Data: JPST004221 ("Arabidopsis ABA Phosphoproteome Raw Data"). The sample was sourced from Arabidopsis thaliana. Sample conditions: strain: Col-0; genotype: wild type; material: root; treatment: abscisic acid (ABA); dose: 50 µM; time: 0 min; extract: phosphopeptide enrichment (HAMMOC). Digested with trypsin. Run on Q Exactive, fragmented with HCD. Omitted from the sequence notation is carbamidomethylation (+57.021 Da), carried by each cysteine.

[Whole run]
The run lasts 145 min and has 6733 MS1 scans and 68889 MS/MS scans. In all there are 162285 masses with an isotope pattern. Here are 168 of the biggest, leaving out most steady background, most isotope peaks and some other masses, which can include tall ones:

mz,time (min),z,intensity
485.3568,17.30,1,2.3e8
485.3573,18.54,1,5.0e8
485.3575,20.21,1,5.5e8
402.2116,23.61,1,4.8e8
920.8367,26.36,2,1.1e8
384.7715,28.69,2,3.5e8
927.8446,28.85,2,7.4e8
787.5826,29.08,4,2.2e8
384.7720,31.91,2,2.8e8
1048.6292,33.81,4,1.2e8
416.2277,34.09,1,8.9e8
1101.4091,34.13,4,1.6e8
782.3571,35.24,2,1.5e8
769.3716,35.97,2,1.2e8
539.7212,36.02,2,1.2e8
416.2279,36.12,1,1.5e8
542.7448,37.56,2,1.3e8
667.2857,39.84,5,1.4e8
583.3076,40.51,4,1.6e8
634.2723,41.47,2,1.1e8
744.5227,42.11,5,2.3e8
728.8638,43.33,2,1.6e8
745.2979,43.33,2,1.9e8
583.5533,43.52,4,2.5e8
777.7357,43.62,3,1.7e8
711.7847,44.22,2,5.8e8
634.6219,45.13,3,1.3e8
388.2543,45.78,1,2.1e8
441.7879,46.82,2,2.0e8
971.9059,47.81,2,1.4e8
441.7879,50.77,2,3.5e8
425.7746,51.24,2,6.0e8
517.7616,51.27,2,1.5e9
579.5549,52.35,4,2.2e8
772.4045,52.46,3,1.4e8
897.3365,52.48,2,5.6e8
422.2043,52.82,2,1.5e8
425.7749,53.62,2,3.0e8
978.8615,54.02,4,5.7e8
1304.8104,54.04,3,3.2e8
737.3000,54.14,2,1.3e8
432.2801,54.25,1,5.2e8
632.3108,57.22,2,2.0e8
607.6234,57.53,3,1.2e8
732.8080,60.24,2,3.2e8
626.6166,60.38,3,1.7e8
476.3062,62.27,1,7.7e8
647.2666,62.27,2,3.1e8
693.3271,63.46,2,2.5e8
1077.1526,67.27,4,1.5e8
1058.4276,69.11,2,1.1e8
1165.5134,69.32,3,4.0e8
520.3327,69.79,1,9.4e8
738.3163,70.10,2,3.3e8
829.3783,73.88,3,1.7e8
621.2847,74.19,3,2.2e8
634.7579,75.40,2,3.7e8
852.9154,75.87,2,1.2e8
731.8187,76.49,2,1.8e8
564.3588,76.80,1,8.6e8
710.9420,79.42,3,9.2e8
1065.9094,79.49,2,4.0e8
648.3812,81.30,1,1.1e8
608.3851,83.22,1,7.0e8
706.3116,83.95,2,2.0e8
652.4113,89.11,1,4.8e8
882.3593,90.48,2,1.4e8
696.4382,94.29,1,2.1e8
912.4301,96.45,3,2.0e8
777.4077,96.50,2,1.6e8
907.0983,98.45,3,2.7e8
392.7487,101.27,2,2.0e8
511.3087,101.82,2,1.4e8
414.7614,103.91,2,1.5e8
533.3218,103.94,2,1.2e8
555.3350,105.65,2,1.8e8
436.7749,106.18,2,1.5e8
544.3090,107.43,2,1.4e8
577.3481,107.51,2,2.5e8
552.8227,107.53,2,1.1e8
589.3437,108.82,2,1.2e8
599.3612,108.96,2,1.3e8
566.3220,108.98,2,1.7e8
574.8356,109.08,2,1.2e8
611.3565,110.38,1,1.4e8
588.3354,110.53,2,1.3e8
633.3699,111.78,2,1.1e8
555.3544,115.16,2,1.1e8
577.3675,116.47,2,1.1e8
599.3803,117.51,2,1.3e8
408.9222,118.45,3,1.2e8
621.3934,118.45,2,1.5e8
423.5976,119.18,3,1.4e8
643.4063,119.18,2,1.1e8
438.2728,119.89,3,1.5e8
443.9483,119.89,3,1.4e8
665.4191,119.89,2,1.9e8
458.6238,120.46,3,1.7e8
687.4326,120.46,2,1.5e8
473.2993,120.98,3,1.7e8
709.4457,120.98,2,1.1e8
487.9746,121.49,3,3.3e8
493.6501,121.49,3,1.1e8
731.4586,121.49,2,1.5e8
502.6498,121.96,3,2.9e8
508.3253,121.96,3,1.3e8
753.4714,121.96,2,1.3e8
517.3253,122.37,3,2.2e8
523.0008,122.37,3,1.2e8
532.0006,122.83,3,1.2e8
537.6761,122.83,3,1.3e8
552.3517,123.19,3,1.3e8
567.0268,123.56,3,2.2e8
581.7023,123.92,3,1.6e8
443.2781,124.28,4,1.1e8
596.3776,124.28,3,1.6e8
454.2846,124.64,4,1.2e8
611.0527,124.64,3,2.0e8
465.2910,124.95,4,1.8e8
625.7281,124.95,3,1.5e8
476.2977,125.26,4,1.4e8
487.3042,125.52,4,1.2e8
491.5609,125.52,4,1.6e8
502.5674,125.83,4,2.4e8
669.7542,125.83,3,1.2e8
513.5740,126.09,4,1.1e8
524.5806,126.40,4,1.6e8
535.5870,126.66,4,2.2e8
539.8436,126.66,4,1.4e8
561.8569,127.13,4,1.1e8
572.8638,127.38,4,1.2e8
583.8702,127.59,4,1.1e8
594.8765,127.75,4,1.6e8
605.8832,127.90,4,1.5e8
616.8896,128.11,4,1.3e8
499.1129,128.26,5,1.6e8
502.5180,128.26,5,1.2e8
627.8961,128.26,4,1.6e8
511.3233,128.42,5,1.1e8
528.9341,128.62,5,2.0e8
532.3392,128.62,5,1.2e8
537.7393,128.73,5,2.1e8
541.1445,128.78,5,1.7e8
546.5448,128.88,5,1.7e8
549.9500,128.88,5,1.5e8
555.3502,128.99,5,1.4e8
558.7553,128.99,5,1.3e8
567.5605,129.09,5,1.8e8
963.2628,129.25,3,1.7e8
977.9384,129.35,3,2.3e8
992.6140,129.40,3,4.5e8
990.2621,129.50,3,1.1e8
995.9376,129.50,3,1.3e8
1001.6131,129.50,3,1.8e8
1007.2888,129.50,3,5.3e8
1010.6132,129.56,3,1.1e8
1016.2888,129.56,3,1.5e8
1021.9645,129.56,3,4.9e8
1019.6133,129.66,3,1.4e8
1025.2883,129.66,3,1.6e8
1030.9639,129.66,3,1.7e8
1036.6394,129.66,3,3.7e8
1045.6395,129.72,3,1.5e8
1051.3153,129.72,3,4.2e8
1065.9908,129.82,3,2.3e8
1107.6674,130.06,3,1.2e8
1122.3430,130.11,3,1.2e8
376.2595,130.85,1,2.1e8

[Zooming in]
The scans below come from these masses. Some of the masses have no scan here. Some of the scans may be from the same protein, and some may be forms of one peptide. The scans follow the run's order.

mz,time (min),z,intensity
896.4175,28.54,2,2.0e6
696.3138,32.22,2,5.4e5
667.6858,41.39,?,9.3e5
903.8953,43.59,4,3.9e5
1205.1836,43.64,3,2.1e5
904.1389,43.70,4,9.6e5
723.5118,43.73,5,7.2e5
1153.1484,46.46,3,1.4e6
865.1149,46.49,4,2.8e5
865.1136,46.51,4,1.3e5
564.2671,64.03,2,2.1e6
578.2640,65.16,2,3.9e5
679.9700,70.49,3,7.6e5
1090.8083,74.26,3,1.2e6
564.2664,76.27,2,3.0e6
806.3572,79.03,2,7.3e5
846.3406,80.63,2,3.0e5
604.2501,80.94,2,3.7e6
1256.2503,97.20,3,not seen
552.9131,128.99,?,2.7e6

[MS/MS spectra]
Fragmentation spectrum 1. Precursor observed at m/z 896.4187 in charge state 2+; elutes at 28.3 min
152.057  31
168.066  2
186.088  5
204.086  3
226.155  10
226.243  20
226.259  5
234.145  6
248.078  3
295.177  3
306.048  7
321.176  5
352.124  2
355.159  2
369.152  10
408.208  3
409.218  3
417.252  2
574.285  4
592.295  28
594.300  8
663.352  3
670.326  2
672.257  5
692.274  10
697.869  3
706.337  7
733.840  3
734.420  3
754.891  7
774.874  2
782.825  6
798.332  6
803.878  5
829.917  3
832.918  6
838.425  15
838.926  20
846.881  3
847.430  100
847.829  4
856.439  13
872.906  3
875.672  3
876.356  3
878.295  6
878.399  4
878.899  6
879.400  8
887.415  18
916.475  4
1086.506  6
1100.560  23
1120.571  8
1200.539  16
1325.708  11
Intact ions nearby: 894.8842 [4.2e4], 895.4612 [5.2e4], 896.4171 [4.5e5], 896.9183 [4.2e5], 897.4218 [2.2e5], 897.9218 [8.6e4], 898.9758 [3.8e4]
Peak annotations: b2 at 186.088, internal PK at 226.155, y2 at 234.145, y3 at 321.176, b4-H3PO4 at 369.152, y4 at 408.208, y6-H2O at 574.285, y6 at 592.295, b6-H3PO4 at 594.300, y13^2 at 663.352, b6 at 692.274, y14-H3PO4^2 at 697.869, y7 at 706.337, y15-H3PO4^2 at 754.891, y15^2 at 803.878, precursor-H3PO4^2 at 847.430, b8 at 876.356, precursor-H2O^2 at 887.415, y9 at 916.475, b10 at 1086.506, y11 at 1100.560, b11 at 1200.539, y13 at 1325.708
Putative peptide: GQNS(+79.97)PKPSPLNPSSSSK
Conf.: secure
Protein: Probable boron transporter 2 (BOR2, Q9M1P7)

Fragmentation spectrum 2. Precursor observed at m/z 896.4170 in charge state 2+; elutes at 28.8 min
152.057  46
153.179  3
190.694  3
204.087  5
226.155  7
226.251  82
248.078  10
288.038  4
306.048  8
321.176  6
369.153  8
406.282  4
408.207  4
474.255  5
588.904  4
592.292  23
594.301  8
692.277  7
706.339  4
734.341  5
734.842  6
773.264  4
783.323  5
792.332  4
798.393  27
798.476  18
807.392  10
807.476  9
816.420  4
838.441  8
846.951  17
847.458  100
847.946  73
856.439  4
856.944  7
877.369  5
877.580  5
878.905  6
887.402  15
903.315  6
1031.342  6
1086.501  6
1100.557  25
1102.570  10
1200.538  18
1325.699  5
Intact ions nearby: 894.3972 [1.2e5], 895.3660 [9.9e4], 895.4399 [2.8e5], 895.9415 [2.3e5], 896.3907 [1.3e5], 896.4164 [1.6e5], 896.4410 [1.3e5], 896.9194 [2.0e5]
Same precursor as scan 1 and at about the same time. Shared peaks include that scan's b10, b11, y3, y4, y6, y7, y11 and y13.
Peak annotations: y3 at 321.176, b4-H3PO4 at 369.153, y4 at 408.207, y6 at 592.292, b6-H3PO4 at 594.301, b6 at 692.277, y7 at 706.339, precursor-H2O^2 at 887.402, b10 at 1086.501, y11 at 1100.557, b11-H3PO4 at 1102.570, b11 at 1200.538, y13 at 1325.699
Putative peptide: GQNS(+79.97)PKPSPLNPSSSSK
Conf.: probable
Protein: Probable boron transporter 2 (BOR2, Q9M1P7)

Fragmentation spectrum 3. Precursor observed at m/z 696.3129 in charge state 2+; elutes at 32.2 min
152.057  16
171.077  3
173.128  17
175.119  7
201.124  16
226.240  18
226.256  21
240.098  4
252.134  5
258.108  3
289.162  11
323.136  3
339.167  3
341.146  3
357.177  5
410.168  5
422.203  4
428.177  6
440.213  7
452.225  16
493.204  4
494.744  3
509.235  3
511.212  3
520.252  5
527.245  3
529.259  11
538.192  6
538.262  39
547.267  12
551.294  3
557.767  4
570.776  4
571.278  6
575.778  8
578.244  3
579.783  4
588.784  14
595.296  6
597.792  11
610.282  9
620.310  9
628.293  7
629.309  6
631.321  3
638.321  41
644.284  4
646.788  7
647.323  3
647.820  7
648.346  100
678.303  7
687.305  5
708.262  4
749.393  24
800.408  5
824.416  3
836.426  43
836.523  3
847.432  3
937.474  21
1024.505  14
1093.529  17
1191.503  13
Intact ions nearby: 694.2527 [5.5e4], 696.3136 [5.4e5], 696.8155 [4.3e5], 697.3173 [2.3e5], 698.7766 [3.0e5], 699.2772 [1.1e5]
Peak annotations: a2 at 173.128, y1 at 175.119, b2 at 201.124, y2 at 289.162, b4-H3PO4 at 357.177, y3 at 452.225, b5-H2O at 538.192, y10-H3PO4^2 at 547.267, y4 at 551.294, y11-H3PO4^2 at 597.792, y5-NH3 at 631.321, precursor-H3PO4^2 at 647.323, y5 at 648.346, precursor-H2O^2 at 687.305, y6 at 749.393, y7 at 836.426, y8 at 937.474, y9 at 1024.505, y10-H3PO4 at 1093.529, y10 at 1191.503
Putative peptide: VTS(+79.97)STSTPVYNR
Conf.: secure
Protein: Probable boron transporter 2 (BOR2, Q9M1P7)

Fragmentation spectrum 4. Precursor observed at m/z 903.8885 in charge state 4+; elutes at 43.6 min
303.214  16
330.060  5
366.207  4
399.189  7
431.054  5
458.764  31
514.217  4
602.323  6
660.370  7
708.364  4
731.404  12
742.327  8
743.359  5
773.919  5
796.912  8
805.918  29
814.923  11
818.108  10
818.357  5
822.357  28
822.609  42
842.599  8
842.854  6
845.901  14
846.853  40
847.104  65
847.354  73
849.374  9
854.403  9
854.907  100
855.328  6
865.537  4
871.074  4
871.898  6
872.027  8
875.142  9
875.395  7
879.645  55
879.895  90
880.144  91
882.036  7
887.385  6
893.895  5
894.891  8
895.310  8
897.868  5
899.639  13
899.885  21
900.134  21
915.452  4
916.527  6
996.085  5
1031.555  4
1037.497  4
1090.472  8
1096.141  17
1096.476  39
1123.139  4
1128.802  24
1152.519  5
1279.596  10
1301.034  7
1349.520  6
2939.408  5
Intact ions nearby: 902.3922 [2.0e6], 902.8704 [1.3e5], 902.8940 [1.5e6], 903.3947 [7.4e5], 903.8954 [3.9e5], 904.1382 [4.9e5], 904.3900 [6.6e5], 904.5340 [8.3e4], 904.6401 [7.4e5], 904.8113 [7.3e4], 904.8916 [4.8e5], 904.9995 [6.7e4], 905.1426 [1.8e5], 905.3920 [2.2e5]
Peak annotations: y2 at 303.214, y6^2 at 366.207, y8^2 at 458.764, y5 at 660.370, y6 at 731.404, b7 at 743.359, precursor-NH3^4 at 899.639, precursor-NH3^4+i at 899.885, precursor-NH3^4+2i at 900.134, y8 at 916.527, y29^3 at 1096.141, y29^3+i at 1096.476
Putative peptide: TKPSVDDLDGS(+79.97)DDDDEEERPDATNGKAEVEKR
Conf.: outside chance
Alternative assignments: TKPS(+79.97)VDDLDGSDDDDEEERPDATNGKAEVEKR [outside chance]; T(+79.97)KPSVDDLDGSDDDDEEERPDATNGKAEVEKR [outside chance]
Localization is not certain.
Protein: Similarity to unknown protein (Q9FGX7), if the peptide is right

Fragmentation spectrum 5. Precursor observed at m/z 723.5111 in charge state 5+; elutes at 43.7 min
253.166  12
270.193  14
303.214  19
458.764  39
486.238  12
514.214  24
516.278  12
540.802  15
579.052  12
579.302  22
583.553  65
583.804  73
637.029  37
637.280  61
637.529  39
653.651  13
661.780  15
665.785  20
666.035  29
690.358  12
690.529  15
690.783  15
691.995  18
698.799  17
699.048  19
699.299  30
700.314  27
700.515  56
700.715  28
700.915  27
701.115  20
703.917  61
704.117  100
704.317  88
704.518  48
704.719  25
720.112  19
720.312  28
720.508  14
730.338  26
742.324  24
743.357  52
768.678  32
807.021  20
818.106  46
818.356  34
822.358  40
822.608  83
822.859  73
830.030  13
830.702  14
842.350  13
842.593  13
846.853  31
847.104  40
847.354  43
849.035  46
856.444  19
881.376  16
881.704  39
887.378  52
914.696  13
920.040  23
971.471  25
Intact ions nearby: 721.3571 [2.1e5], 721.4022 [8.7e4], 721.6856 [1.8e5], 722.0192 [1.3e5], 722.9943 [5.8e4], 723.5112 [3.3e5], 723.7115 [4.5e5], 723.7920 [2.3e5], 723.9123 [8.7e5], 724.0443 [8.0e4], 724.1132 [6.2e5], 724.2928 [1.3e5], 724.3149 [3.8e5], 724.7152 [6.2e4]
Peak annotations: y2 at 303.214, y8^2 at 458.764, b9^2 at 486.238, internal PSVDD at 514.214, y9^2 at 516.278, y17^3 at 653.651, y18^3 at 691.995, precursor-H3PO4^5 at 703.917, precursor-H3PO4^5+i at 704.117, precursor-H3PO4^5+2i at 704.317, precursor-H3PO4^5+3i at 704.518, precursor-NH3^5 at 720.112, precursor-NH3^5+i at 720.312, precursor-NH3^5+2i at 720.508, y19^3 at 730.338, b7 at 743.357, y20^3 at 768.678, y21^3 at 807.021, b8 at 856.444, y24^3 at 920.040, b9 at 971.471
Putative peptide: TKPSVDDLDGS(+79.97)DDDDEEERPDATN(+0.98)GKAEVEKR
Conf.: uncertain
Protein: Similarity to unknown protein (Q9FGX7), if the peptide is right

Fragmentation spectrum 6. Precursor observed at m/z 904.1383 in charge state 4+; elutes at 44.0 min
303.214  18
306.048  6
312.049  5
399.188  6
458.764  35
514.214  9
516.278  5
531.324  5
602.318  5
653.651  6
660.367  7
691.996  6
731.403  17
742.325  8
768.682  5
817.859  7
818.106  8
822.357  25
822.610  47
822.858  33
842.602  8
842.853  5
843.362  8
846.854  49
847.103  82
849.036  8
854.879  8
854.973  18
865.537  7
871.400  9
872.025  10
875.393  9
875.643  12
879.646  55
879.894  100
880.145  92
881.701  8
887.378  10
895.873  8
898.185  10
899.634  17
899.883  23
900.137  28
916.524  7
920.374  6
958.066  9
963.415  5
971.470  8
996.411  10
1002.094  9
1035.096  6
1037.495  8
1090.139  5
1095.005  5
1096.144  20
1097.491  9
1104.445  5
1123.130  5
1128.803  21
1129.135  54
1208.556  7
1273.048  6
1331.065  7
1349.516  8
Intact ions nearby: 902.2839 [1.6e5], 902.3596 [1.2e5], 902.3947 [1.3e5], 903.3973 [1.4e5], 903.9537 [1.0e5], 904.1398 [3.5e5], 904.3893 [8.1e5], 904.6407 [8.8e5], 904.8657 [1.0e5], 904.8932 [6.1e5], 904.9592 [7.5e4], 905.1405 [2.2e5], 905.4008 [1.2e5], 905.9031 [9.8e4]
Peak annotations: y2 at 303.214, internal PSVD at 399.188, y8^2 at 458.764, internal PSVDD at 514.214, y9^2 at 516.278, y4 at 531.324, y11^2 at 602.318, y17^3 at 653.651, y5 at 660.367, y18^3 at 691.996, y6 at 731.403, y20^3 at 768.682, y30^4 at 846.854, y30^4+i at 847.103, precursor-H3PO4^4 at 879.646, precursor-H3PO4^4+i at 879.894, precursor-H3PO4^4+2i at 880.145, y23^3 at 881.701, precursor-H2O^4 at 899.634, precursor-NH3^4 at 899.883, precursor-NH3^4+i at 900.137, y8 at 916.524, b9 at 971.470, y18^2 at 1037.495, y19^2 at 1095.005, b30^3 at 1104.445, y30^3 at 1128.803, y30^3+i at 1129.135, y23-H3PO4^2 at 1273.048, b24^2 at 1349.516
Putative peptide: TKPSVDDLDGS(+79.97)DDDDEEERPDATN(+0.98)GKAEVEKR
Conf.: probable
Protein: Similarity to unknown protein (Q9FGX7)

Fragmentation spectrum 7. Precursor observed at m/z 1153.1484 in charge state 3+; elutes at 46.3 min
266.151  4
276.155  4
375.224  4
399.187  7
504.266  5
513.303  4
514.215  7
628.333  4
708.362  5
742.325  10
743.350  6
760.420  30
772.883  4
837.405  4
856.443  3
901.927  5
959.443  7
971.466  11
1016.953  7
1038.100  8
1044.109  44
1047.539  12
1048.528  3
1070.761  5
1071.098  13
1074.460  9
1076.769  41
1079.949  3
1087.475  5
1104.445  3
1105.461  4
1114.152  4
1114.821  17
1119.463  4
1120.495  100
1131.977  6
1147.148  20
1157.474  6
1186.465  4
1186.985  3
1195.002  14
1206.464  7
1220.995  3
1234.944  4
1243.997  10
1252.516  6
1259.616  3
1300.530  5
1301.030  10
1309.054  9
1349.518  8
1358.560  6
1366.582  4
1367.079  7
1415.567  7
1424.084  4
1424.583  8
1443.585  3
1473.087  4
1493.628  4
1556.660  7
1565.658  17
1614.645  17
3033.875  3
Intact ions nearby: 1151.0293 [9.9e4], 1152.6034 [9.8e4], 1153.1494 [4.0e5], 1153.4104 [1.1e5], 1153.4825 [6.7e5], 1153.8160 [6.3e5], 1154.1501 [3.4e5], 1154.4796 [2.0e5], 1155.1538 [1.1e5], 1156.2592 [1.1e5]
Against scan 6, the neutral mass is about 156.10 Da lighter. Shared peaks include that scan's b9 and b24^2. Shifted by that mass, divided by the ion's charge: that scan's y4 to 375.224 (y3 here), y5 to 504.266 (y4 here), y8 to 760.420 (y7 here), y18^2 to 959.443 (y17^2 here), y19^2 to 1016.953 (y18^2 here).
Peak annotations: y2 at 276.155, y3 at 375.224, internal PSVD at 399.187, y4 at 504.266, b5 at 513.303, internal PSVDD at 514.215, b6 at 628.333, y13^2 at 708.362, b7 at 743.350, y7 at 760.420, y14^2 at 772.883, y15^2 at 837.405, b8 at 856.443, y16^2 at 901.927, y17^2 at 959.443, b9 at 971.466, y18^2 at 1016.953, y10 at 1047.539, y19^2 at 1074.460, y29^3 at 1076.769, y30^3 at 1119.463, precursor-H3PO4^3 at 1120.495, y20^2 at 1131.977, precursor-H2O^3 at 1147.148, y22-H3PO4^2 at 1195.002, y21-H2O^2 at 1206.464, y22^2 at 1243.997, y23-H3PO4^2 at 1252.516, y12 at 1259.616, b24-H3PO4^2 at 1300.530, b24-H3PO4^2+i at 1301.030, y24-H3PO4^2 at 1309.054, b24^2 at 1349.518, y25-H3PO4^2 at 1366.582, y25-H3PO4^2+i at 1367.079, y25^2 at 1415.567, y26-H3PO4^2 at 1424.084, y26-H3PO4^2+i at 1424.583, y26^2 at 1473.087, y29-H3PO4^2 at 1565.658, y29^2 at 1614.645
Putative peptide: TKPSVDDLDGS(+79.97)DDDDEEERPDATN(+0.98)GKAEVEK
Conf.: probable
Protein: Similarity to unknown protein (Q9FGX7)

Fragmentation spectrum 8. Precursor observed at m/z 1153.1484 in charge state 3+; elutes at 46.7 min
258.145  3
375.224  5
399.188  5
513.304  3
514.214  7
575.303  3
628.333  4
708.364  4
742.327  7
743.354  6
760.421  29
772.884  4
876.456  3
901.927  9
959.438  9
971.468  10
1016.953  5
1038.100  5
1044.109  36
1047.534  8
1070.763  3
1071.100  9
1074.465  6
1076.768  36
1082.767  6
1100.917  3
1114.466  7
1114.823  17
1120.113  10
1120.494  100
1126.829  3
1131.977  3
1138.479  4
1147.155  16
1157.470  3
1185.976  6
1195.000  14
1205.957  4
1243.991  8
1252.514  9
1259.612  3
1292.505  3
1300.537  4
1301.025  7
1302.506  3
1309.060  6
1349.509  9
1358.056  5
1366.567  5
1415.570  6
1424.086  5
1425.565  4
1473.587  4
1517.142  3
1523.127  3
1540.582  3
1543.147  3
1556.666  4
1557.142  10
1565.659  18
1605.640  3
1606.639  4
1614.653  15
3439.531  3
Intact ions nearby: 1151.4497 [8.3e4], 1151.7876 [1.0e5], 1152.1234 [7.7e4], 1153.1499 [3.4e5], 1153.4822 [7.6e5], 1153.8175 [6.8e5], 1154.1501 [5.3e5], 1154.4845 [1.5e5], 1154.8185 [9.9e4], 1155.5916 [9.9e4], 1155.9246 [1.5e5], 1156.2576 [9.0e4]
Same precursor as scan 7 and at about the same time. Recurring here: scan 7's y17^2, y18^2, y19^2, y20^2, y22^2, y25^2, y29^2 and y29^3.
Peak annotations: y2-H2O at 258.145, y3 at 375.224, internal PSVD at 399.188, b5 at 513.304, internal PSVDD at 514.214, y5 at 575.303, b6 at 628.333, y13^2 at 708.364, b7 at 743.354, y7 at 760.421, y14^2 at 772.884, y16^2 at 901.927, y17^2 at 959.438, b9 at 971.468, y18^2 at 1016.953, y10 at 1047.534, y19^2 at 1074.465, y29^3 at 1076.768, precursor-H3PO4^3 at 1120.494, y20^2 at 1131.977, precursor-H2O^3 at 1147.155, y22-H3PO4^2 at 1195.000, b21^2 at 1205.957, y22^2 at 1243.991, y23-H3PO4^2 at 1252.514, y12 at 1259.612, b12-H2O at 1292.505, b24-H3PO4^2 at 1300.537, y24-H3PO4^2 at 1309.060, b24^2 at 1349.509, y24^2 at 1358.056, y25-H3PO4^2 at 1366.567, y25^2 at 1415.570, y26-H3PO4^2 at 1424.086, y28-H3PO4^2 at 1517.142, b14 at 1540.582, y29-H3PO4^2 at 1565.659, y29-H2O^2 at 1605.640, y29^2 at 1614.653
Putative peptide: TKPSVDDLDGS(+79.97)DDDDEEERPDATN(+0.98)GKAEVEK
Conf.: probable
Protein: Similarity to unknown protein (Q9FGX7)

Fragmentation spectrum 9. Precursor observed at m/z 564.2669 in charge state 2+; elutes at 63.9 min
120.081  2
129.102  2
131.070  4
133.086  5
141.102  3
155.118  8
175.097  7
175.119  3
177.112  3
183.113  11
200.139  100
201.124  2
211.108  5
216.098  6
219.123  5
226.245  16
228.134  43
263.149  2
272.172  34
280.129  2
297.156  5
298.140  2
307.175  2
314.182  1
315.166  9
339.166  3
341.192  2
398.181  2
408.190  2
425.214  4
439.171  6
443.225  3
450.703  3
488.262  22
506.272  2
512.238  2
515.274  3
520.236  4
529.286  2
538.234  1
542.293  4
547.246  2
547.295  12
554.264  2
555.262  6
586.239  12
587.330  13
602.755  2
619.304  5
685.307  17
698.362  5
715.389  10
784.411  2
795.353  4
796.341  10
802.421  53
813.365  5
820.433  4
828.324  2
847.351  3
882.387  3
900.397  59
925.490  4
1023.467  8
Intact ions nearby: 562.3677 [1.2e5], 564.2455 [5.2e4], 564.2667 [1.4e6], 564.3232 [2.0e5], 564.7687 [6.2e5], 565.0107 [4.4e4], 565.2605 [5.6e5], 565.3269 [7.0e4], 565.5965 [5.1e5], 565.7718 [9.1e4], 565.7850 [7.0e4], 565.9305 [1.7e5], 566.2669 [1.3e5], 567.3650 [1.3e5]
Peak annotations: immonium F at 120.081, y1 at 175.119, internal LS-H2O at 183.113, a2 at 200.139, internal LS at 201.124, b2-NH3 at 211.108, internal SQ at 216.098, b2 at 228.134, y2 at 272.172, b3-H2O at 297.156, b3-NH3 at 298.140, b3 at 315.166, y3-H3PO4 at 341.192, y6-H2O^2 at 398.181, b4-H2O at 425.214, y3 at 439.171, b4 at 443.225, y7^2 at 450.703, y4-H3PO4 at 488.262, precursor-H3PO4^2 at 515.274, b5 at 542.293, precursor-H2O^2 at 555.262, y4 at 586.239, y5-H3PO4 at 587.330, y5 at 685.307, y6-H3PO4 at 715.389, y6-H2O at 795.353, y6-NH3 at 796.341, y7-H3PO4 at 802.421, y6 at 813.365, y7-H2O at 882.387, y7 at 900.397
Putative peptide: NLSQVFS(+79.97)PR
Conf.: secure
Protein: Probable boron transporter 2 (BOR2, Q9M1P7)

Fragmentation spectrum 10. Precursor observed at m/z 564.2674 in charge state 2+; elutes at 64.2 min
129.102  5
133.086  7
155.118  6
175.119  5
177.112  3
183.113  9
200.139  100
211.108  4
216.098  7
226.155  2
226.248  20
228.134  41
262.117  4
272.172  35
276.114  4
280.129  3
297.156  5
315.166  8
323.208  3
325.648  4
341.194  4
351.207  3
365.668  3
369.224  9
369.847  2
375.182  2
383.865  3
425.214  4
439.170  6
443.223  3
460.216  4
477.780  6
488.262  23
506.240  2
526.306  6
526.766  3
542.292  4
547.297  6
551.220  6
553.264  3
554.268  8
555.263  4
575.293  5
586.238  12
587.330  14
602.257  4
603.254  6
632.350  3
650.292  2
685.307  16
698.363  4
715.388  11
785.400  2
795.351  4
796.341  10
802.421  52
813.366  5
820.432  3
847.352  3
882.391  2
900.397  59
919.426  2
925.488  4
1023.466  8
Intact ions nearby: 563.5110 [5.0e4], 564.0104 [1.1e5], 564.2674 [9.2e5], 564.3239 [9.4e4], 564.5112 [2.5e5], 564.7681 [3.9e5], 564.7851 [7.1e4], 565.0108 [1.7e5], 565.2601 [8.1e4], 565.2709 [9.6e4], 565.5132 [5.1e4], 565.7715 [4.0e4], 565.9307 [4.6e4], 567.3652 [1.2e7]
Same precursor as scan 9 and at about the same time. Recurring here: that scan's b5, y1, y2, y3, y4, y5, y6 and y7.
Peak annotations: y1 at 175.119, a2 at 200.139, b2-NH3 at 211.108, internal SQ at 216.098, b2 at 228.134, y2 at 272.172, b3-H2O at 297.156, b3 at 315.166, y3-H3PO4 at 341.194, b4-H2O at 425.214, y3 at 439.170, b4 at 443.223, y4-H3PO4 at 488.262, b5 at 542.292, precursor-H2O^2 at 555.263, y4 at 586.238, y5-H3PO4 at 587.330, y5 at 685.307, y6-H3PO4 at 715.388, y6-H2O at 795.351, y6-NH3 at 796.341, y7-H3PO4 at 802.421, y6 at 813.366, y7-H2O at 882.391, y7 at 900.397
Putative peptide: NLSQVFS(+79.97)PR
Conf.: secure
Protein: Probable boron transporter 2 (BOR2, Q9M1P7)

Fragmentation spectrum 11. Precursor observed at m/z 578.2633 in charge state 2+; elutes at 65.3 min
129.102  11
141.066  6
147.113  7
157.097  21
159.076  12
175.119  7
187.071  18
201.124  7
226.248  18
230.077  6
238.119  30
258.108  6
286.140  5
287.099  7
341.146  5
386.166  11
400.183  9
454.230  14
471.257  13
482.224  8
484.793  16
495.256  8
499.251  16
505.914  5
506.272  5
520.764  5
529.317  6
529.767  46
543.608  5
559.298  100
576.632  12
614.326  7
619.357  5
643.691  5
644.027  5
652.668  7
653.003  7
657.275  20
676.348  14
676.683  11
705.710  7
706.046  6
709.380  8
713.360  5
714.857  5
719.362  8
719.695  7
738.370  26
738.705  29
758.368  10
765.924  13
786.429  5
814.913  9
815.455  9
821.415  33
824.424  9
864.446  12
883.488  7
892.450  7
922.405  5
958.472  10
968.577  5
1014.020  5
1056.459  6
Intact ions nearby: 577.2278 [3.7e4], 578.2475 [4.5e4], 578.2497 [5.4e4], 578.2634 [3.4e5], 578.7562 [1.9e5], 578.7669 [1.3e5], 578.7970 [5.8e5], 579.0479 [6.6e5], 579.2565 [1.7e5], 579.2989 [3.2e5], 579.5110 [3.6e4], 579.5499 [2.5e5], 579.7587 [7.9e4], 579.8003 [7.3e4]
Peak annotations: a2 at 129.102, b2 at 157.097, y1 at 175.119, internal GDN at 287.099, b4 at 386.166, internal GDNI at 400.183, a5 at 471.257, b5-NH3 at 482.224, b5 at 499.251, y5-H3PO4 at 559.298, y5 at 657.275, y7-H3PO4 at 786.429, y9-H3PO4 at 958.472, y9 at 1056.459
Putative peptide: VGDNIPS(+79.97)FAR
Conf.: secure
Protein: PGG domain-containing protein (At1g10340, A0A178WFS3)

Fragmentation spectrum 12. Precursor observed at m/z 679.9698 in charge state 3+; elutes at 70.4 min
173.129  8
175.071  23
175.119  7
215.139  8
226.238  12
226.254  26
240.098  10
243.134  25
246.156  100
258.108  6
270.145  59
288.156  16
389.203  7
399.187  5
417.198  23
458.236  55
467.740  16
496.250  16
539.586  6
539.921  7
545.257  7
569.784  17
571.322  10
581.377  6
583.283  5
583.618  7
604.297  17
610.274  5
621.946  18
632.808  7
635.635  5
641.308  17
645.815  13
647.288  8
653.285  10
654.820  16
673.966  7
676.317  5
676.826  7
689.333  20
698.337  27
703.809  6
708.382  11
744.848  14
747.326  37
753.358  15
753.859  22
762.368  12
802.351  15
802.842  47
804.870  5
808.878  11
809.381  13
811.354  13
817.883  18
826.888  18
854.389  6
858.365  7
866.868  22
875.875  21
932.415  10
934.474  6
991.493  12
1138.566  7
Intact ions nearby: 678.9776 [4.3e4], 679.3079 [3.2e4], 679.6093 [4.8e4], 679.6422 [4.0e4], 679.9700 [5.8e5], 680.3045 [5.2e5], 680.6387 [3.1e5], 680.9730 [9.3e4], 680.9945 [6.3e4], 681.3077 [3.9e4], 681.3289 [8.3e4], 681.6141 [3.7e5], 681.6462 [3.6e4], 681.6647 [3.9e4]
Peak annotations: b2 at 175.071, y1 at 175.119, internal LE-CO at 215.139, internal EQ-H2O at 240.098, internal LE at 243.134, y2 at 246.156, internal EQ at 258.108, b3-H2O at 270.145, b3 at 288.156, a4 at 389.203, b4-H2O at 399.187, b4 at 417.198, y4 at 458.236, y8^2 at 467.740, y9^2 at 496.250, b5 at 545.257, y10^2 at 569.784, y5 at 571.322, y11-H3PO4^2 at 604.297, y16^3 at 621.946, y11^2 at 653.285, y12-H3PO4^2 at 654.820, precursor-H2O^3 at 673.966, y13-H3PO4^2 at 698.337, y12^2 at 703.809, y6 at 708.382, y13^2 at 747.326, y14-H3PO4^2 at 762.368, b8-H3PO4 at 802.351, y14-NH3^2 at 802.842, y14^2 at 811.354, y15-H3PO4^2 at 826.888, y15-H2O^2 at 866.868, y15^2 at 875.875, y16^2 at 932.415, y8 at 934.474, y9 at 991.493, y10 at 1138.566
Putative peptide: SSLEQSTS(+79.97)FGPEHIPDAR
Conf.: secure
Protein: Probable LRR receptor-like serine/threonine-protein kinase At4g20450 (At4g20450, C0LGQ7)

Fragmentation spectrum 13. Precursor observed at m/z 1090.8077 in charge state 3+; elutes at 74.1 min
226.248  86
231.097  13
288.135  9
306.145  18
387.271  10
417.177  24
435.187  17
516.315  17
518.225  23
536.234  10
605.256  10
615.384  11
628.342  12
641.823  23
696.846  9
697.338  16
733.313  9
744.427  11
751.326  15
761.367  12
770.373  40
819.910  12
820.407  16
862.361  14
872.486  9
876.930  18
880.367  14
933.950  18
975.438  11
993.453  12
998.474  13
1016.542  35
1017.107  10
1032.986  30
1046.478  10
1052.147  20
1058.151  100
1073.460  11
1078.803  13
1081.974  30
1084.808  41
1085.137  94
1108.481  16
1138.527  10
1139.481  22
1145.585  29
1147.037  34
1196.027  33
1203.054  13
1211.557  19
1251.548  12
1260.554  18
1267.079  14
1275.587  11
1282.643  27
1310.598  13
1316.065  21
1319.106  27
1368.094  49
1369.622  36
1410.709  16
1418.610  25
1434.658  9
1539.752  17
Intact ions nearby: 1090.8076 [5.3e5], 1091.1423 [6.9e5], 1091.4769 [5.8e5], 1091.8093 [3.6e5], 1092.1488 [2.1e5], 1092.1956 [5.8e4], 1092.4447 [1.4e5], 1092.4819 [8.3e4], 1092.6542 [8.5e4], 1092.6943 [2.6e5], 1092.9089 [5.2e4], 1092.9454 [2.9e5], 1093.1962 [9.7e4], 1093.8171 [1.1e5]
Peak annotations: internal TE at 231.097, b3-H2O at 288.135, b3 at 306.145, y3 at 387.271, b4-H2O at 417.177, b4 at 435.187, y4 at 516.315, b5-H2O at 518.225, b5 at 536.234, b6-H2O at 605.256, y5 at 615.384, y11^2 at 641.823, y12-H2O^2 at 696.846, y12-NH3^2 at 697.338, b7-H2O at 733.313, y6 at 744.427, b7 at 751.326, y13-H2O^2 at 761.367, y13^2 at 770.373, y14^2 at 819.910, y14^2+i at 820.407, b8-H2O at 862.361, y7 at 872.486, y15^2 at 876.930, b8 at 880.367, y16^2 at 933.950, b9-H2O at 975.438, b9 at 993.453, y17^2 at 998.474, y9 at 1016.542, y18-H3PO4^2 at 1032.986, precursor-H3PO4^3 at 1058.151, y18-NH3^2 at 1073.460, y18^2 at 1081.974, precursor-H2O^3 at 1084.808, precursor-NH3^3 at 1085.137, b10 at 1108.481, y19^2 at 1139.481, y10 at 1145.585, y20-H3PO4^2 at 1147.037, y20^2 at 1196.027, y21-H3PO4^2 at 1211.557, y21-H2O^2 at 1251.548, y21^2 at 1260.554, y22-H3PO4^2 at 1275.587, y11 at 1282.643, y22-NH3^2 at 1316.065, y23-H3PO4^2 at 1319.106, y23^2 at 1368.094, y24-H3PO4^2 at 1369.622, y12 at 1410.709, y24^2 at 1418.610, y13 at 1539.752
Putative peptide: FGTETSQELDS(+79.97)ENNVEQHEGSQEVEVIR
Conf.: secure
Protein: PGG domain-containing protein (At1g10340, A0A178WFS3)

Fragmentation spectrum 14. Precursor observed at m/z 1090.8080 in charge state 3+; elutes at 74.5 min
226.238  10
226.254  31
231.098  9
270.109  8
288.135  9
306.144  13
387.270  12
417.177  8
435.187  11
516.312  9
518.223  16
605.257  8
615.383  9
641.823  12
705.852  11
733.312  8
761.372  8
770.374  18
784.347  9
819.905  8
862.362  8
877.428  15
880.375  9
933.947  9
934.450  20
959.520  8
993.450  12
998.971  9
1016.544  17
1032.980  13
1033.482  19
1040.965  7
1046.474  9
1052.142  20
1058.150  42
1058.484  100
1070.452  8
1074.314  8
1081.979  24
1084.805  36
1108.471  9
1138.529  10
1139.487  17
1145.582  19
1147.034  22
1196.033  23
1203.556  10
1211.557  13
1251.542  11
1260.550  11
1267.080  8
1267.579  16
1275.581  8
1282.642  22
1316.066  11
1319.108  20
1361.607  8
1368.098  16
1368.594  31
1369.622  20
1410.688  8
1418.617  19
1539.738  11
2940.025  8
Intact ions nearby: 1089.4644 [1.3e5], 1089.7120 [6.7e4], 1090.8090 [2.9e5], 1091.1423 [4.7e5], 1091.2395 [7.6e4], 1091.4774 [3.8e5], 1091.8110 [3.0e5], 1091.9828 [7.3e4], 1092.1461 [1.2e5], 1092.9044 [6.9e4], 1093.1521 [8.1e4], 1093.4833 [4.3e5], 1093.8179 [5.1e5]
The same precursor as scan 13 and at about the same time. Shared peaks include that scan's y14^2, y16^2, y18^2, y19^2, y20^2, y21^2, y23^2 and y24^2.
Peak annotations: internal TE at 231.098, b3-H2O at 288.135, b3 at 306.144, y3 at 387.270, b4-H2O at 417.177, b4 at 435.187, y4 at 516.312, b5-H2O at 518.223, b6-H2O at 605.257, y5 at 615.383, y11^2 at 641.823, y12^2 at 705.852, b7-H2O at 733.312, y13-H2O^2 at 761.372, y13^2 at 770.374, y14^2 at 819.905, b8-H2O at 862.362, b8 at 880.375, y16^2 at 933.947, y16^2+i at 934.450, y8 at 959.520, b9 at 993.450, y9 at 1016.544, y18-H3PO4^2 at 1032.980, y18-H3PO4^2+i at 1033.482, precursor-H3PO4^3 at 1058.150, precursor-H3PO4^3+i at 1058.484, y18^2 at 1081.979, precursor-H2O^3 at 1084.805, b10 at 1108.471, y19^2 at 1139.487, y10 at 1145.582, y20-H3PO4^2 at 1147.034, y20^2 at 1196.033, y21-H3PO4^2 at 1211.557, y21-H2O^2 at 1251.542, y21^2 at 1260.550, y22-H3PO4^2 at 1275.581, y11 at 1282.642, y22-NH3^2 at 1316.066, y23-H3PO4^2 at 1319.108, y23^2 at 1368.098, y23^2+i at 1368.594, y24-H3PO4^2 at 1369.622, y12 at 1410.688, y24^2 at 1418.617, y13 at 1539.738
Putative peptide: FGTETSQELDS(+79.97)ENNVEQHEGSQEVEVIR
Conf.: secure
Protein: PGG domain-containing protein (At1g10340, A0A178WFS3)

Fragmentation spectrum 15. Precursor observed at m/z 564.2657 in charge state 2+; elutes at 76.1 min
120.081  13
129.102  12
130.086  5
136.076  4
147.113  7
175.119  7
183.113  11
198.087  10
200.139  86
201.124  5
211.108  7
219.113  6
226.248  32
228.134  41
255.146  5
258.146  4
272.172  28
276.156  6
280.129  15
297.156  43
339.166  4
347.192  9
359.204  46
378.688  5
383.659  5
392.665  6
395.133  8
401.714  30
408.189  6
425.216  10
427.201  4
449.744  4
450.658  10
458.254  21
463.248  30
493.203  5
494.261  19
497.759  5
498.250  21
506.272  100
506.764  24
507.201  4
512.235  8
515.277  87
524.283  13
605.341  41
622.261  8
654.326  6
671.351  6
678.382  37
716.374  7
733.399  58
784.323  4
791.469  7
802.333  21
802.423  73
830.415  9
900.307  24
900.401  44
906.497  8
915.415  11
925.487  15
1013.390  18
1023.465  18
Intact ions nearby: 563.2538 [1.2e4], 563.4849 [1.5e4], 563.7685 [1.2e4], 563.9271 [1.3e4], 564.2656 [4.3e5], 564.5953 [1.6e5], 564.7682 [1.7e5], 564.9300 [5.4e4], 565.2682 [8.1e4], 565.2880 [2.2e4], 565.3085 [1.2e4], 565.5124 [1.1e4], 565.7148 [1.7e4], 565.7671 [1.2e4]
The same precursor as scan 9, but 12 min later. A modification may sit on another residue here, which would move the fragments between the two sites. Recurring here: that scan's b2, y1, y2 and y7.
Peak annotations: immonium F at 120.081, y1 at 175.119, a2 at 200.139, b2-NH3 at 211.108, b2 at 228.134, y2-NH3 at 255.146, y2 at 272.172, b3-H3PO4 at 297.156, y3 at 359.204, b3 at 395.133, y7-H3PO4^2 at 401.714, b4-H3PO4 at 425.216, y8-H3PO4^2 at 458.254, y4 at 506.272, precursor-H3PO4^2 at 515.277, b5-H3PO4 at 524.283, y5 at 605.341, b5 at 622.261, b6-H3PO4 at 671.351, y6-NH3 at 716.374, y6 at 733.399, y7-H3PO4 at 802.423, y7 at 900.401
Putative peptide: NLS(+79.97)QVFSPR
Conf.: secure
Protein: Probable boron transporter 2 (BOR2, Q9M1P7)

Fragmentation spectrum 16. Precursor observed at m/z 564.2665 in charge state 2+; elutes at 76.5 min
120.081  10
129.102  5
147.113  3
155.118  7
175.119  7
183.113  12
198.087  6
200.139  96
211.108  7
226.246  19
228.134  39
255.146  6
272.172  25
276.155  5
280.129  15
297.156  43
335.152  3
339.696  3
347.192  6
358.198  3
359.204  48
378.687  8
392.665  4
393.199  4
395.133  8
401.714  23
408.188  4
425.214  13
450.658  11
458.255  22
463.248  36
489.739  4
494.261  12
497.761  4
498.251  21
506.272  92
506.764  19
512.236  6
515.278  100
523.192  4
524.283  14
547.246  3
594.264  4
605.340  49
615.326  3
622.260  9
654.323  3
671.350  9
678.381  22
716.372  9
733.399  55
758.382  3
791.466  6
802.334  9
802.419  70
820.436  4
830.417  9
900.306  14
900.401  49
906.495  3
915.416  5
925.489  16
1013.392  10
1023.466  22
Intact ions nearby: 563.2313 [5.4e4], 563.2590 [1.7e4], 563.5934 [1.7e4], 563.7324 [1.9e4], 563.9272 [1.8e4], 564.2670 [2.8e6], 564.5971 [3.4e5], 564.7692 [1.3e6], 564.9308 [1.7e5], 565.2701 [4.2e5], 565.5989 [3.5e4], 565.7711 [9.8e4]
Same precursor as scan 9, but 13 min later. A modification may sit on another residue here, which would move the fragments between the two sites. Recurring here: scan 9's b2, y1, y2 and y7.
Peak annotations: immonium F at 120.081, y1 at 175.119, a2 at 200.139, b2-NH3 at 211.108, b2 at 228.134, y2-NH3 at 255.146, y2 at 272.172, b3-H3PO4 at 297.156, y6-H2O^2 at 358.198, y3 at 359.204, b3 at 395.133, y7-H3PO4^2 at 401.714, b4-H3PO4 at 425.214, y8-H3PO4^2 at 458.255, y4 at 506.272, precursor-H3PO4^2 at 515.278, b4 at 523.192, b5-H3PO4 at 524.283, a5 at 594.264, y5 at 605.340, b5 at 622.260, b6-H3PO4 at 671.350, y6-NH3 at 716.372, y6 at 733.399, b7-H3PO4 at 758.382, y7-H3PO4 at 802.419, y7 at 900.401
Putative peptide: NLS(+79.97)QVFSPR
Conf.: secure
Protein: Probable boron transporter 2 (BOR2, Q9M1P7)

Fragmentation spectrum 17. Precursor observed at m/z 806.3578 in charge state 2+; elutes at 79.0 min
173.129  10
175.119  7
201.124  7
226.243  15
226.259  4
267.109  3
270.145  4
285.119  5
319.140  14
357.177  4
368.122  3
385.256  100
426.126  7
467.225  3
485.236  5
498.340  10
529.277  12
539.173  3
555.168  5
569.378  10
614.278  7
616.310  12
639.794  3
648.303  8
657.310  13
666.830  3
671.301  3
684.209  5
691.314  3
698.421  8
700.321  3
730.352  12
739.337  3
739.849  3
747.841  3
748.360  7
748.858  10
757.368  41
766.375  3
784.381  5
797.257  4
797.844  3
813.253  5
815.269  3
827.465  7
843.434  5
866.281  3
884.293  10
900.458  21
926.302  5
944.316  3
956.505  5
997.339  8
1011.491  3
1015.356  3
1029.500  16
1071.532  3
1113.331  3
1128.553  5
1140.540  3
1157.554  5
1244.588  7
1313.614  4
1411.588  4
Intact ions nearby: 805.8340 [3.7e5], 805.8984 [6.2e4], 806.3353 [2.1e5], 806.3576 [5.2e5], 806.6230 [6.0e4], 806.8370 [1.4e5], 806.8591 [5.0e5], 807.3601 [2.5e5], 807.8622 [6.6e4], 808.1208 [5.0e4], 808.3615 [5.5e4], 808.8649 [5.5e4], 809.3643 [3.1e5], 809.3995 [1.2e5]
Peak annotations: a2 at 173.129, b2 at 201.124, b3-H3PO4 at 270.145, y2 at 319.140, b4-H3PO4 at 357.177, b3 at 368.122, b5-H3PO4 at 485.236, y4 at 529.277, b6-H3PO4 at 614.278, y5 at 616.310, y12-H3PO4^2 at 657.310, b13-H3PO4^2 at 666.830, b7-H3PO4 at 671.301, y6 at 730.352, precursor-H3PO4^2 at 757.368, b8-H3PO4 at 784.381, precursor-NH3^2 at 797.844, y7 at 843.434, y8 at 900.458, y9-H2O at 1011.491, y9 at 1029.500, y10-NH3 at 1140.540, y10 at 1157.554, y11 at 1244.588, y12-H3PO4 at 1313.614, y12 at 1411.588
Putative peptide: SLS(+79.97)SQEGLNSPIHY
Conf.: secure
Protein: ABC transporter G family member 15 (ABCG15, Q8RWI9)

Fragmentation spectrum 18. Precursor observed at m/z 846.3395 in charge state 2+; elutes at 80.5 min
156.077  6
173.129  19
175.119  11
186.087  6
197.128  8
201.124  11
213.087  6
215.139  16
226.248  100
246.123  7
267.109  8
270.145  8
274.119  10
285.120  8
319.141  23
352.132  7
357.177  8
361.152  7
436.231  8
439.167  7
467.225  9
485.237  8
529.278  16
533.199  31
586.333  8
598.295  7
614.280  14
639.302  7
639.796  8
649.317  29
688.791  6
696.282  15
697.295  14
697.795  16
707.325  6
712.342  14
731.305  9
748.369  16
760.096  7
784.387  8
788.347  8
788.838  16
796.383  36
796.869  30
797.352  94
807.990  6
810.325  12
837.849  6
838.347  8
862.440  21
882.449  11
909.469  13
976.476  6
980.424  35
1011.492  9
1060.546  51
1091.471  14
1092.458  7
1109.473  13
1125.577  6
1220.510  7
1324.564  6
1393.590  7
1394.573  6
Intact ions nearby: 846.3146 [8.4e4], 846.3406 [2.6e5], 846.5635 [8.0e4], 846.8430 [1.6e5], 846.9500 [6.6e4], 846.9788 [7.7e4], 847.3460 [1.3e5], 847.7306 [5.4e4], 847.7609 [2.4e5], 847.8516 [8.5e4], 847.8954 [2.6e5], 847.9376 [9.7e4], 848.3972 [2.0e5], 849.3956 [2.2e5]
Relative to scan 17, this peptide measures about 79.96 Da heavier. The peaks in common include scan 17's b2, y2 and y4. Shifted by that mass: that scan's y5 to 696.282, y6 to 810.325, y8 to 980.424, y9 to 1109.473, y11 to 1324.564.
Peak annotations: a2 at 173.129, b2 at 201.124, b3-H3PO4 at 270.145, y2 at 319.141, b4-H3PO4 at 357.177, b5-H3PO4 at 485.237, y4 at 529.278, y5-H3PO4 at 598.295, b6-H3PO4 at 614.280, y5 at 696.282, y12-H3PO4^2 at 697.295, y12-H3PO4^2+i at 697.795, y6-H3PO4 at 712.342, b8-H3PO4 at 784.387, precursor-H3PO4^2 at 797.352, y6 at 810.325, y8-H3PO4 at 882.449, y8 at 980.424, y9-H3PO4 at 1011.492, y9-H2O at 1091.471, y9-NH3 at 1092.458, y9 at 1109.473, y10-NH3 at 1220.510, y11 at 1324.564, y12-H3PO4 at 1393.590
Putative peptide: SLS(+79.97)SQEGLNS(+79.97)PIHY
Conf.: favoured
Alternative assignments: SLSS(+79.97)QEGLNS(+79.97)PIHY [outside chance]
Localization is not certain.
Protein: ABC transporter G family member 15 (ABCG15, Q8RWI9)

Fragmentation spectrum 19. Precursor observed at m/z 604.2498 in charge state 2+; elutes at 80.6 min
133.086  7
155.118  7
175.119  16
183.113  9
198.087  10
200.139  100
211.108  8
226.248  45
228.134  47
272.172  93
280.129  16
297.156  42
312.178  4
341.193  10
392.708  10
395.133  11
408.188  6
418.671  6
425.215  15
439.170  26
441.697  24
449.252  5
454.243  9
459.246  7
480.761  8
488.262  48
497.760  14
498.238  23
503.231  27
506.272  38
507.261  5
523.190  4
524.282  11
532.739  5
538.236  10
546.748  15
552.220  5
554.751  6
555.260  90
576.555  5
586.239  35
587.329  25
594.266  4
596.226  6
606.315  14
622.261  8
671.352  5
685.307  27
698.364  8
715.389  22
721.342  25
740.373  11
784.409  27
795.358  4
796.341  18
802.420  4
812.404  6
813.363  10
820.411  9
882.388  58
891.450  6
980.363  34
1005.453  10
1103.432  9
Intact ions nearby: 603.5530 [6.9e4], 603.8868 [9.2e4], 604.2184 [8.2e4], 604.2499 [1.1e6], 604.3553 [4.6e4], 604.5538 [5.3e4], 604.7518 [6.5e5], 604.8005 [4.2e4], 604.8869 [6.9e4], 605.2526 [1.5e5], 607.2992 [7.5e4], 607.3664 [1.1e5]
Relative to scan 10, this peptide measures about 79.96 Da heavier. Recurring here: scan 10's b2, y1, y2, y3, y4, y5 and y6. Moved by the same mass: scan 10's b3 to 395.133, b4 to 523.190, b5 to 622.261, y7 to 980.363.
Peak annotations: y1 at 175.119, a2 at 200.139, b2-NH3 at 211.108, b2 at 228.134, y2 at 272.172, b3-H3PO4 at 297.156, y3-H3PO4 at 341.193, b3 at 395.133, b4-H3PO4 at 425.215, y3 at 439.170, y7-H3PO4^2 at 441.697, y4-H3PO4 at 488.262, y8-H3PO4^2 at 498.238, b4 at 523.190, b5-H3PO4 at 524.282, precursor-H3PO4^2 at 555.260, y4 at 586.239, y5-H3PO4 at 587.329, a5 at 594.266, b5 at 622.261, b6-H3PO4 at 671.352, y5 at 685.307, y6-H3PO4 at 715.389, y6-H2O at 795.358, y6-NH3 at 796.341, y6 at 813.363, y7-H3PO4 at 882.388, y7 at 980.363
Putative peptide: NLS(+79.97)QVFS(+79.97)PR
Conf.: secure
Protein: Probable boron transporter 2 (BOR2, Q9M1P7)

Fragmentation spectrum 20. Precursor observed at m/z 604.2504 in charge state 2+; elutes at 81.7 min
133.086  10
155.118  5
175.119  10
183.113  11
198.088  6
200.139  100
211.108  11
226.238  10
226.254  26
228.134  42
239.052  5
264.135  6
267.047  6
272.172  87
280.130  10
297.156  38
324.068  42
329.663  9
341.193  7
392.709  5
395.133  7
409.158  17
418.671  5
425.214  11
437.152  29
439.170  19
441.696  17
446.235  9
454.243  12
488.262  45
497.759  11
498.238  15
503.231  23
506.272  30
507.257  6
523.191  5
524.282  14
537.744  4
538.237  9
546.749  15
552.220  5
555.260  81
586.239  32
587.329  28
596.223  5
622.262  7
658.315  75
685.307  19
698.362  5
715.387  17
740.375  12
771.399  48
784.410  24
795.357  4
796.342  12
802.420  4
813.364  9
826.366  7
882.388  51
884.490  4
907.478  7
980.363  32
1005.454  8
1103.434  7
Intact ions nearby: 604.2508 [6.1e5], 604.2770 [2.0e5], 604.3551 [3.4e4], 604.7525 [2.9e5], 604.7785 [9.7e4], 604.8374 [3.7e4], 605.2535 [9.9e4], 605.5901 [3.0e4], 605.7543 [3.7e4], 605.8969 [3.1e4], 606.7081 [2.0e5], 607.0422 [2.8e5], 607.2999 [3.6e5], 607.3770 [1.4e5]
The same precursor as scan 19. The peaks in common include that scan's b5, y1, y2, y3, y4, y5, y6 and y7.
Peak annotations: y1 at 175.119, a2 at 200.139, b2-NH3 at 211.108, b2 at 228.134, y2 at 272.172, b3-H3PO4 at 297.156, y3-H3PO4 at 341.193, b3 at 395.133, b4-H3PO4 at 425.214, y3 at 439.170, y7-H3PO4^2 at 441.696, y4-H3PO4 at 488.262, y8-H3PO4^2 at 498.238, b4 at 523.191, b5-H3PO4 at 524.282, precursor-H3PO4^2 at 555.260, y4 at 586.239, y5-H3PO4 at 587.329, b5 at 622.262, y5 at 685.307, y6-H3PO4 at 715.387, y6-H2O at 795.357, y6-NH3 at 796.342, y6 at 813.364, y7-H3PO4 at 882.388, y7 at 980.363
Putative peptide: NLS(+79.97)QVFS(+79.97)PR
Conf.: secure
Protein: Probable boron transporter 2 (BOR2, Q9M1P7)

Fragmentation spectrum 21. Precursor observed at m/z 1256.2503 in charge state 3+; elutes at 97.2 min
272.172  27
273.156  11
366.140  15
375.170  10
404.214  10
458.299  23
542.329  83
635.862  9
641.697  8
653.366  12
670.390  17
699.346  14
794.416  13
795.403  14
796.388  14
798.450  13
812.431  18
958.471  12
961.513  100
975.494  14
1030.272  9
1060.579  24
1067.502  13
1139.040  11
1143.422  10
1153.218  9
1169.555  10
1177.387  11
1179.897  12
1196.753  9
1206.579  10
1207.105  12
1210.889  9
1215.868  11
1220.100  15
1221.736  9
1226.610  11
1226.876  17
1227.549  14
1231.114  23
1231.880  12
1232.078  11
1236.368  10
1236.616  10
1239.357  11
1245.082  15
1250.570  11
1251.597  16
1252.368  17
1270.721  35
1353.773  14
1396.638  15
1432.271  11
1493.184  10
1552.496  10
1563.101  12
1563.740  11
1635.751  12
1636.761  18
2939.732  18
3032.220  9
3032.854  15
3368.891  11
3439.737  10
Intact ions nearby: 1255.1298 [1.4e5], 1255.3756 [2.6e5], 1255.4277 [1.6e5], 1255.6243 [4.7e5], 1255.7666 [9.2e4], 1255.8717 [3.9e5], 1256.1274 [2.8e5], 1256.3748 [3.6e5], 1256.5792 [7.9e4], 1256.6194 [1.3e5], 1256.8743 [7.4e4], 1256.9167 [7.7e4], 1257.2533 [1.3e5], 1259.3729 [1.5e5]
Peak annotations: y5 at 542.329, y11^2 at 635.862, y6-NH3 at 653.366, y6 at 670.390, b7 at 699.346, b8-H2O at 794.416, b8-NH3 at 795.403, y7 at 798.450, b8 at 812.431, b9-NH3 at 958.471, y8 at 961.513, b9 at 975.494, y9 at 1060.579, precursor-NH3^3 at 1250.570, y11 at 1270.721, y23^2 at 1396.638, b15 at 1635.751, b15+i at 1636.761
Putative peptide: QNASLGQLYGNM(+15.99)QDVYNQM(+15.99)QT(+79.97)PLVYQQPQGLK
Conf.: probable
Protein: Probable boron transporter 2 (BOR2, Q9M1P7)

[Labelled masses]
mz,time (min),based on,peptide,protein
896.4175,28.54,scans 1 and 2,GQNS(+79.97)PKPSPLNPSSSSK,BOR2
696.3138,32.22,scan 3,VTS(+79.97)STSTPVYNR,BOR2
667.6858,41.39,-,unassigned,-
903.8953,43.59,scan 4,TKPSVDDLDGS(+79.97)DDDDEEERPDATNGKAEVEKR (only a guess),"Similarity to unknown protein (Q9FGX7), if the peptide is right"
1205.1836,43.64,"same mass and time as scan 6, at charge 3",TKPSVDDLDGS(+79.97)DDDDEEERPDATN(+0.98)GKAEVEKR,Similarity to unknown protein (Q9FGX7)
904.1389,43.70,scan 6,TKPSVDDLDGS(+79.97)DDDDEEERPDATN(+0.98)GKAEVEKR,Similarity to unknown protein (Q9FGX7)
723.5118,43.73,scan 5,TKPSVDDLDGS(+79.97)DDDDEEERPDATN(+0.98)GKAEVEKR (uncertain),"Similarity to unknown protein (Q9FGX7), if the peptide is right"
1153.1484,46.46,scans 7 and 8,TKPSVDDLDGS(+79.97)DDDDEEERPDATN(+0.98)GKAEVEK,Similarity to unknown protein (Q9FGX7)
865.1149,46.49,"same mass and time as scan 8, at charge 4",TKPSVDDLDGS(+79.97)DDDDEEERPDATN(+0.98)GKAEVEK,Similarity to unknown protein (Q9FGX7)
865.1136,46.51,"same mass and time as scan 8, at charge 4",TKPSVDDLDGS(+79.97)DDDDEEERPDATN(+0.98)GKAEVEK,Similarity to unknown protein (Q9FGX7)
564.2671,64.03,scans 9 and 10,NLSQVFS(+79.97)PR,BOR2
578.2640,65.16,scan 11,VGDNIPS(+79.97)FAR,PGG domain-containing protein (A0A178WFS3)
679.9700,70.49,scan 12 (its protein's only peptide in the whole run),SSLEQSTS(+79.97)FGPEHIPDAR,At4g20450 (rests on one peptide)
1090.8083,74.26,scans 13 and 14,FGTETSQELDS(+79.97)ENNVEQHEGSQEVEVIR,PGG domain-containing protein (A0A178WFS3)
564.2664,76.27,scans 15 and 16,NLS(+79.97)QVFSPR,BOR2
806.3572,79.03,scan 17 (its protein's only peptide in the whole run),SLS(+79.97)SQEGLNSPIHY,ABCG15 (rests on one peptide)
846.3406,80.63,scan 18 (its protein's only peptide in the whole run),SLS(+79.97)SQEGLNS(+79.97)PIHY (site uncertain),ABCG15 (rests on one peptide)
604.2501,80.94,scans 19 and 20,NLS(+79.97)QVFS(+79.97)PR,BOR2
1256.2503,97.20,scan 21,QNASLGQLYGNM(+15.99)QDVYNQM(+15.99)QT(+79.97)PLVYQQPQGLK,BOR2
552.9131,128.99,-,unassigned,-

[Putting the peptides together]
- Scans 1, 2, 3, 9, 10, 15, 16, 19, 20 and 21: 4 peptides of Probable boron transporter 2 (BOR2, Q9M1P7). These scans cover residues 390-421, 651-671 and 687-703 of its 703 residues.
- Scans 6, 7 and 8: 2 peptides of Similarity to unknown protein (Q9FGX7). These scans cover residues 141-172 of its 280 residues. Scans 4 and 5 may belong here too.
- Scans 11, 13 and 14: 2 peptides of PGG domain-containing protein (At1g10340, A0A178WFS3). These scans cover residues 335-362 and 553-562 of its 578 residues.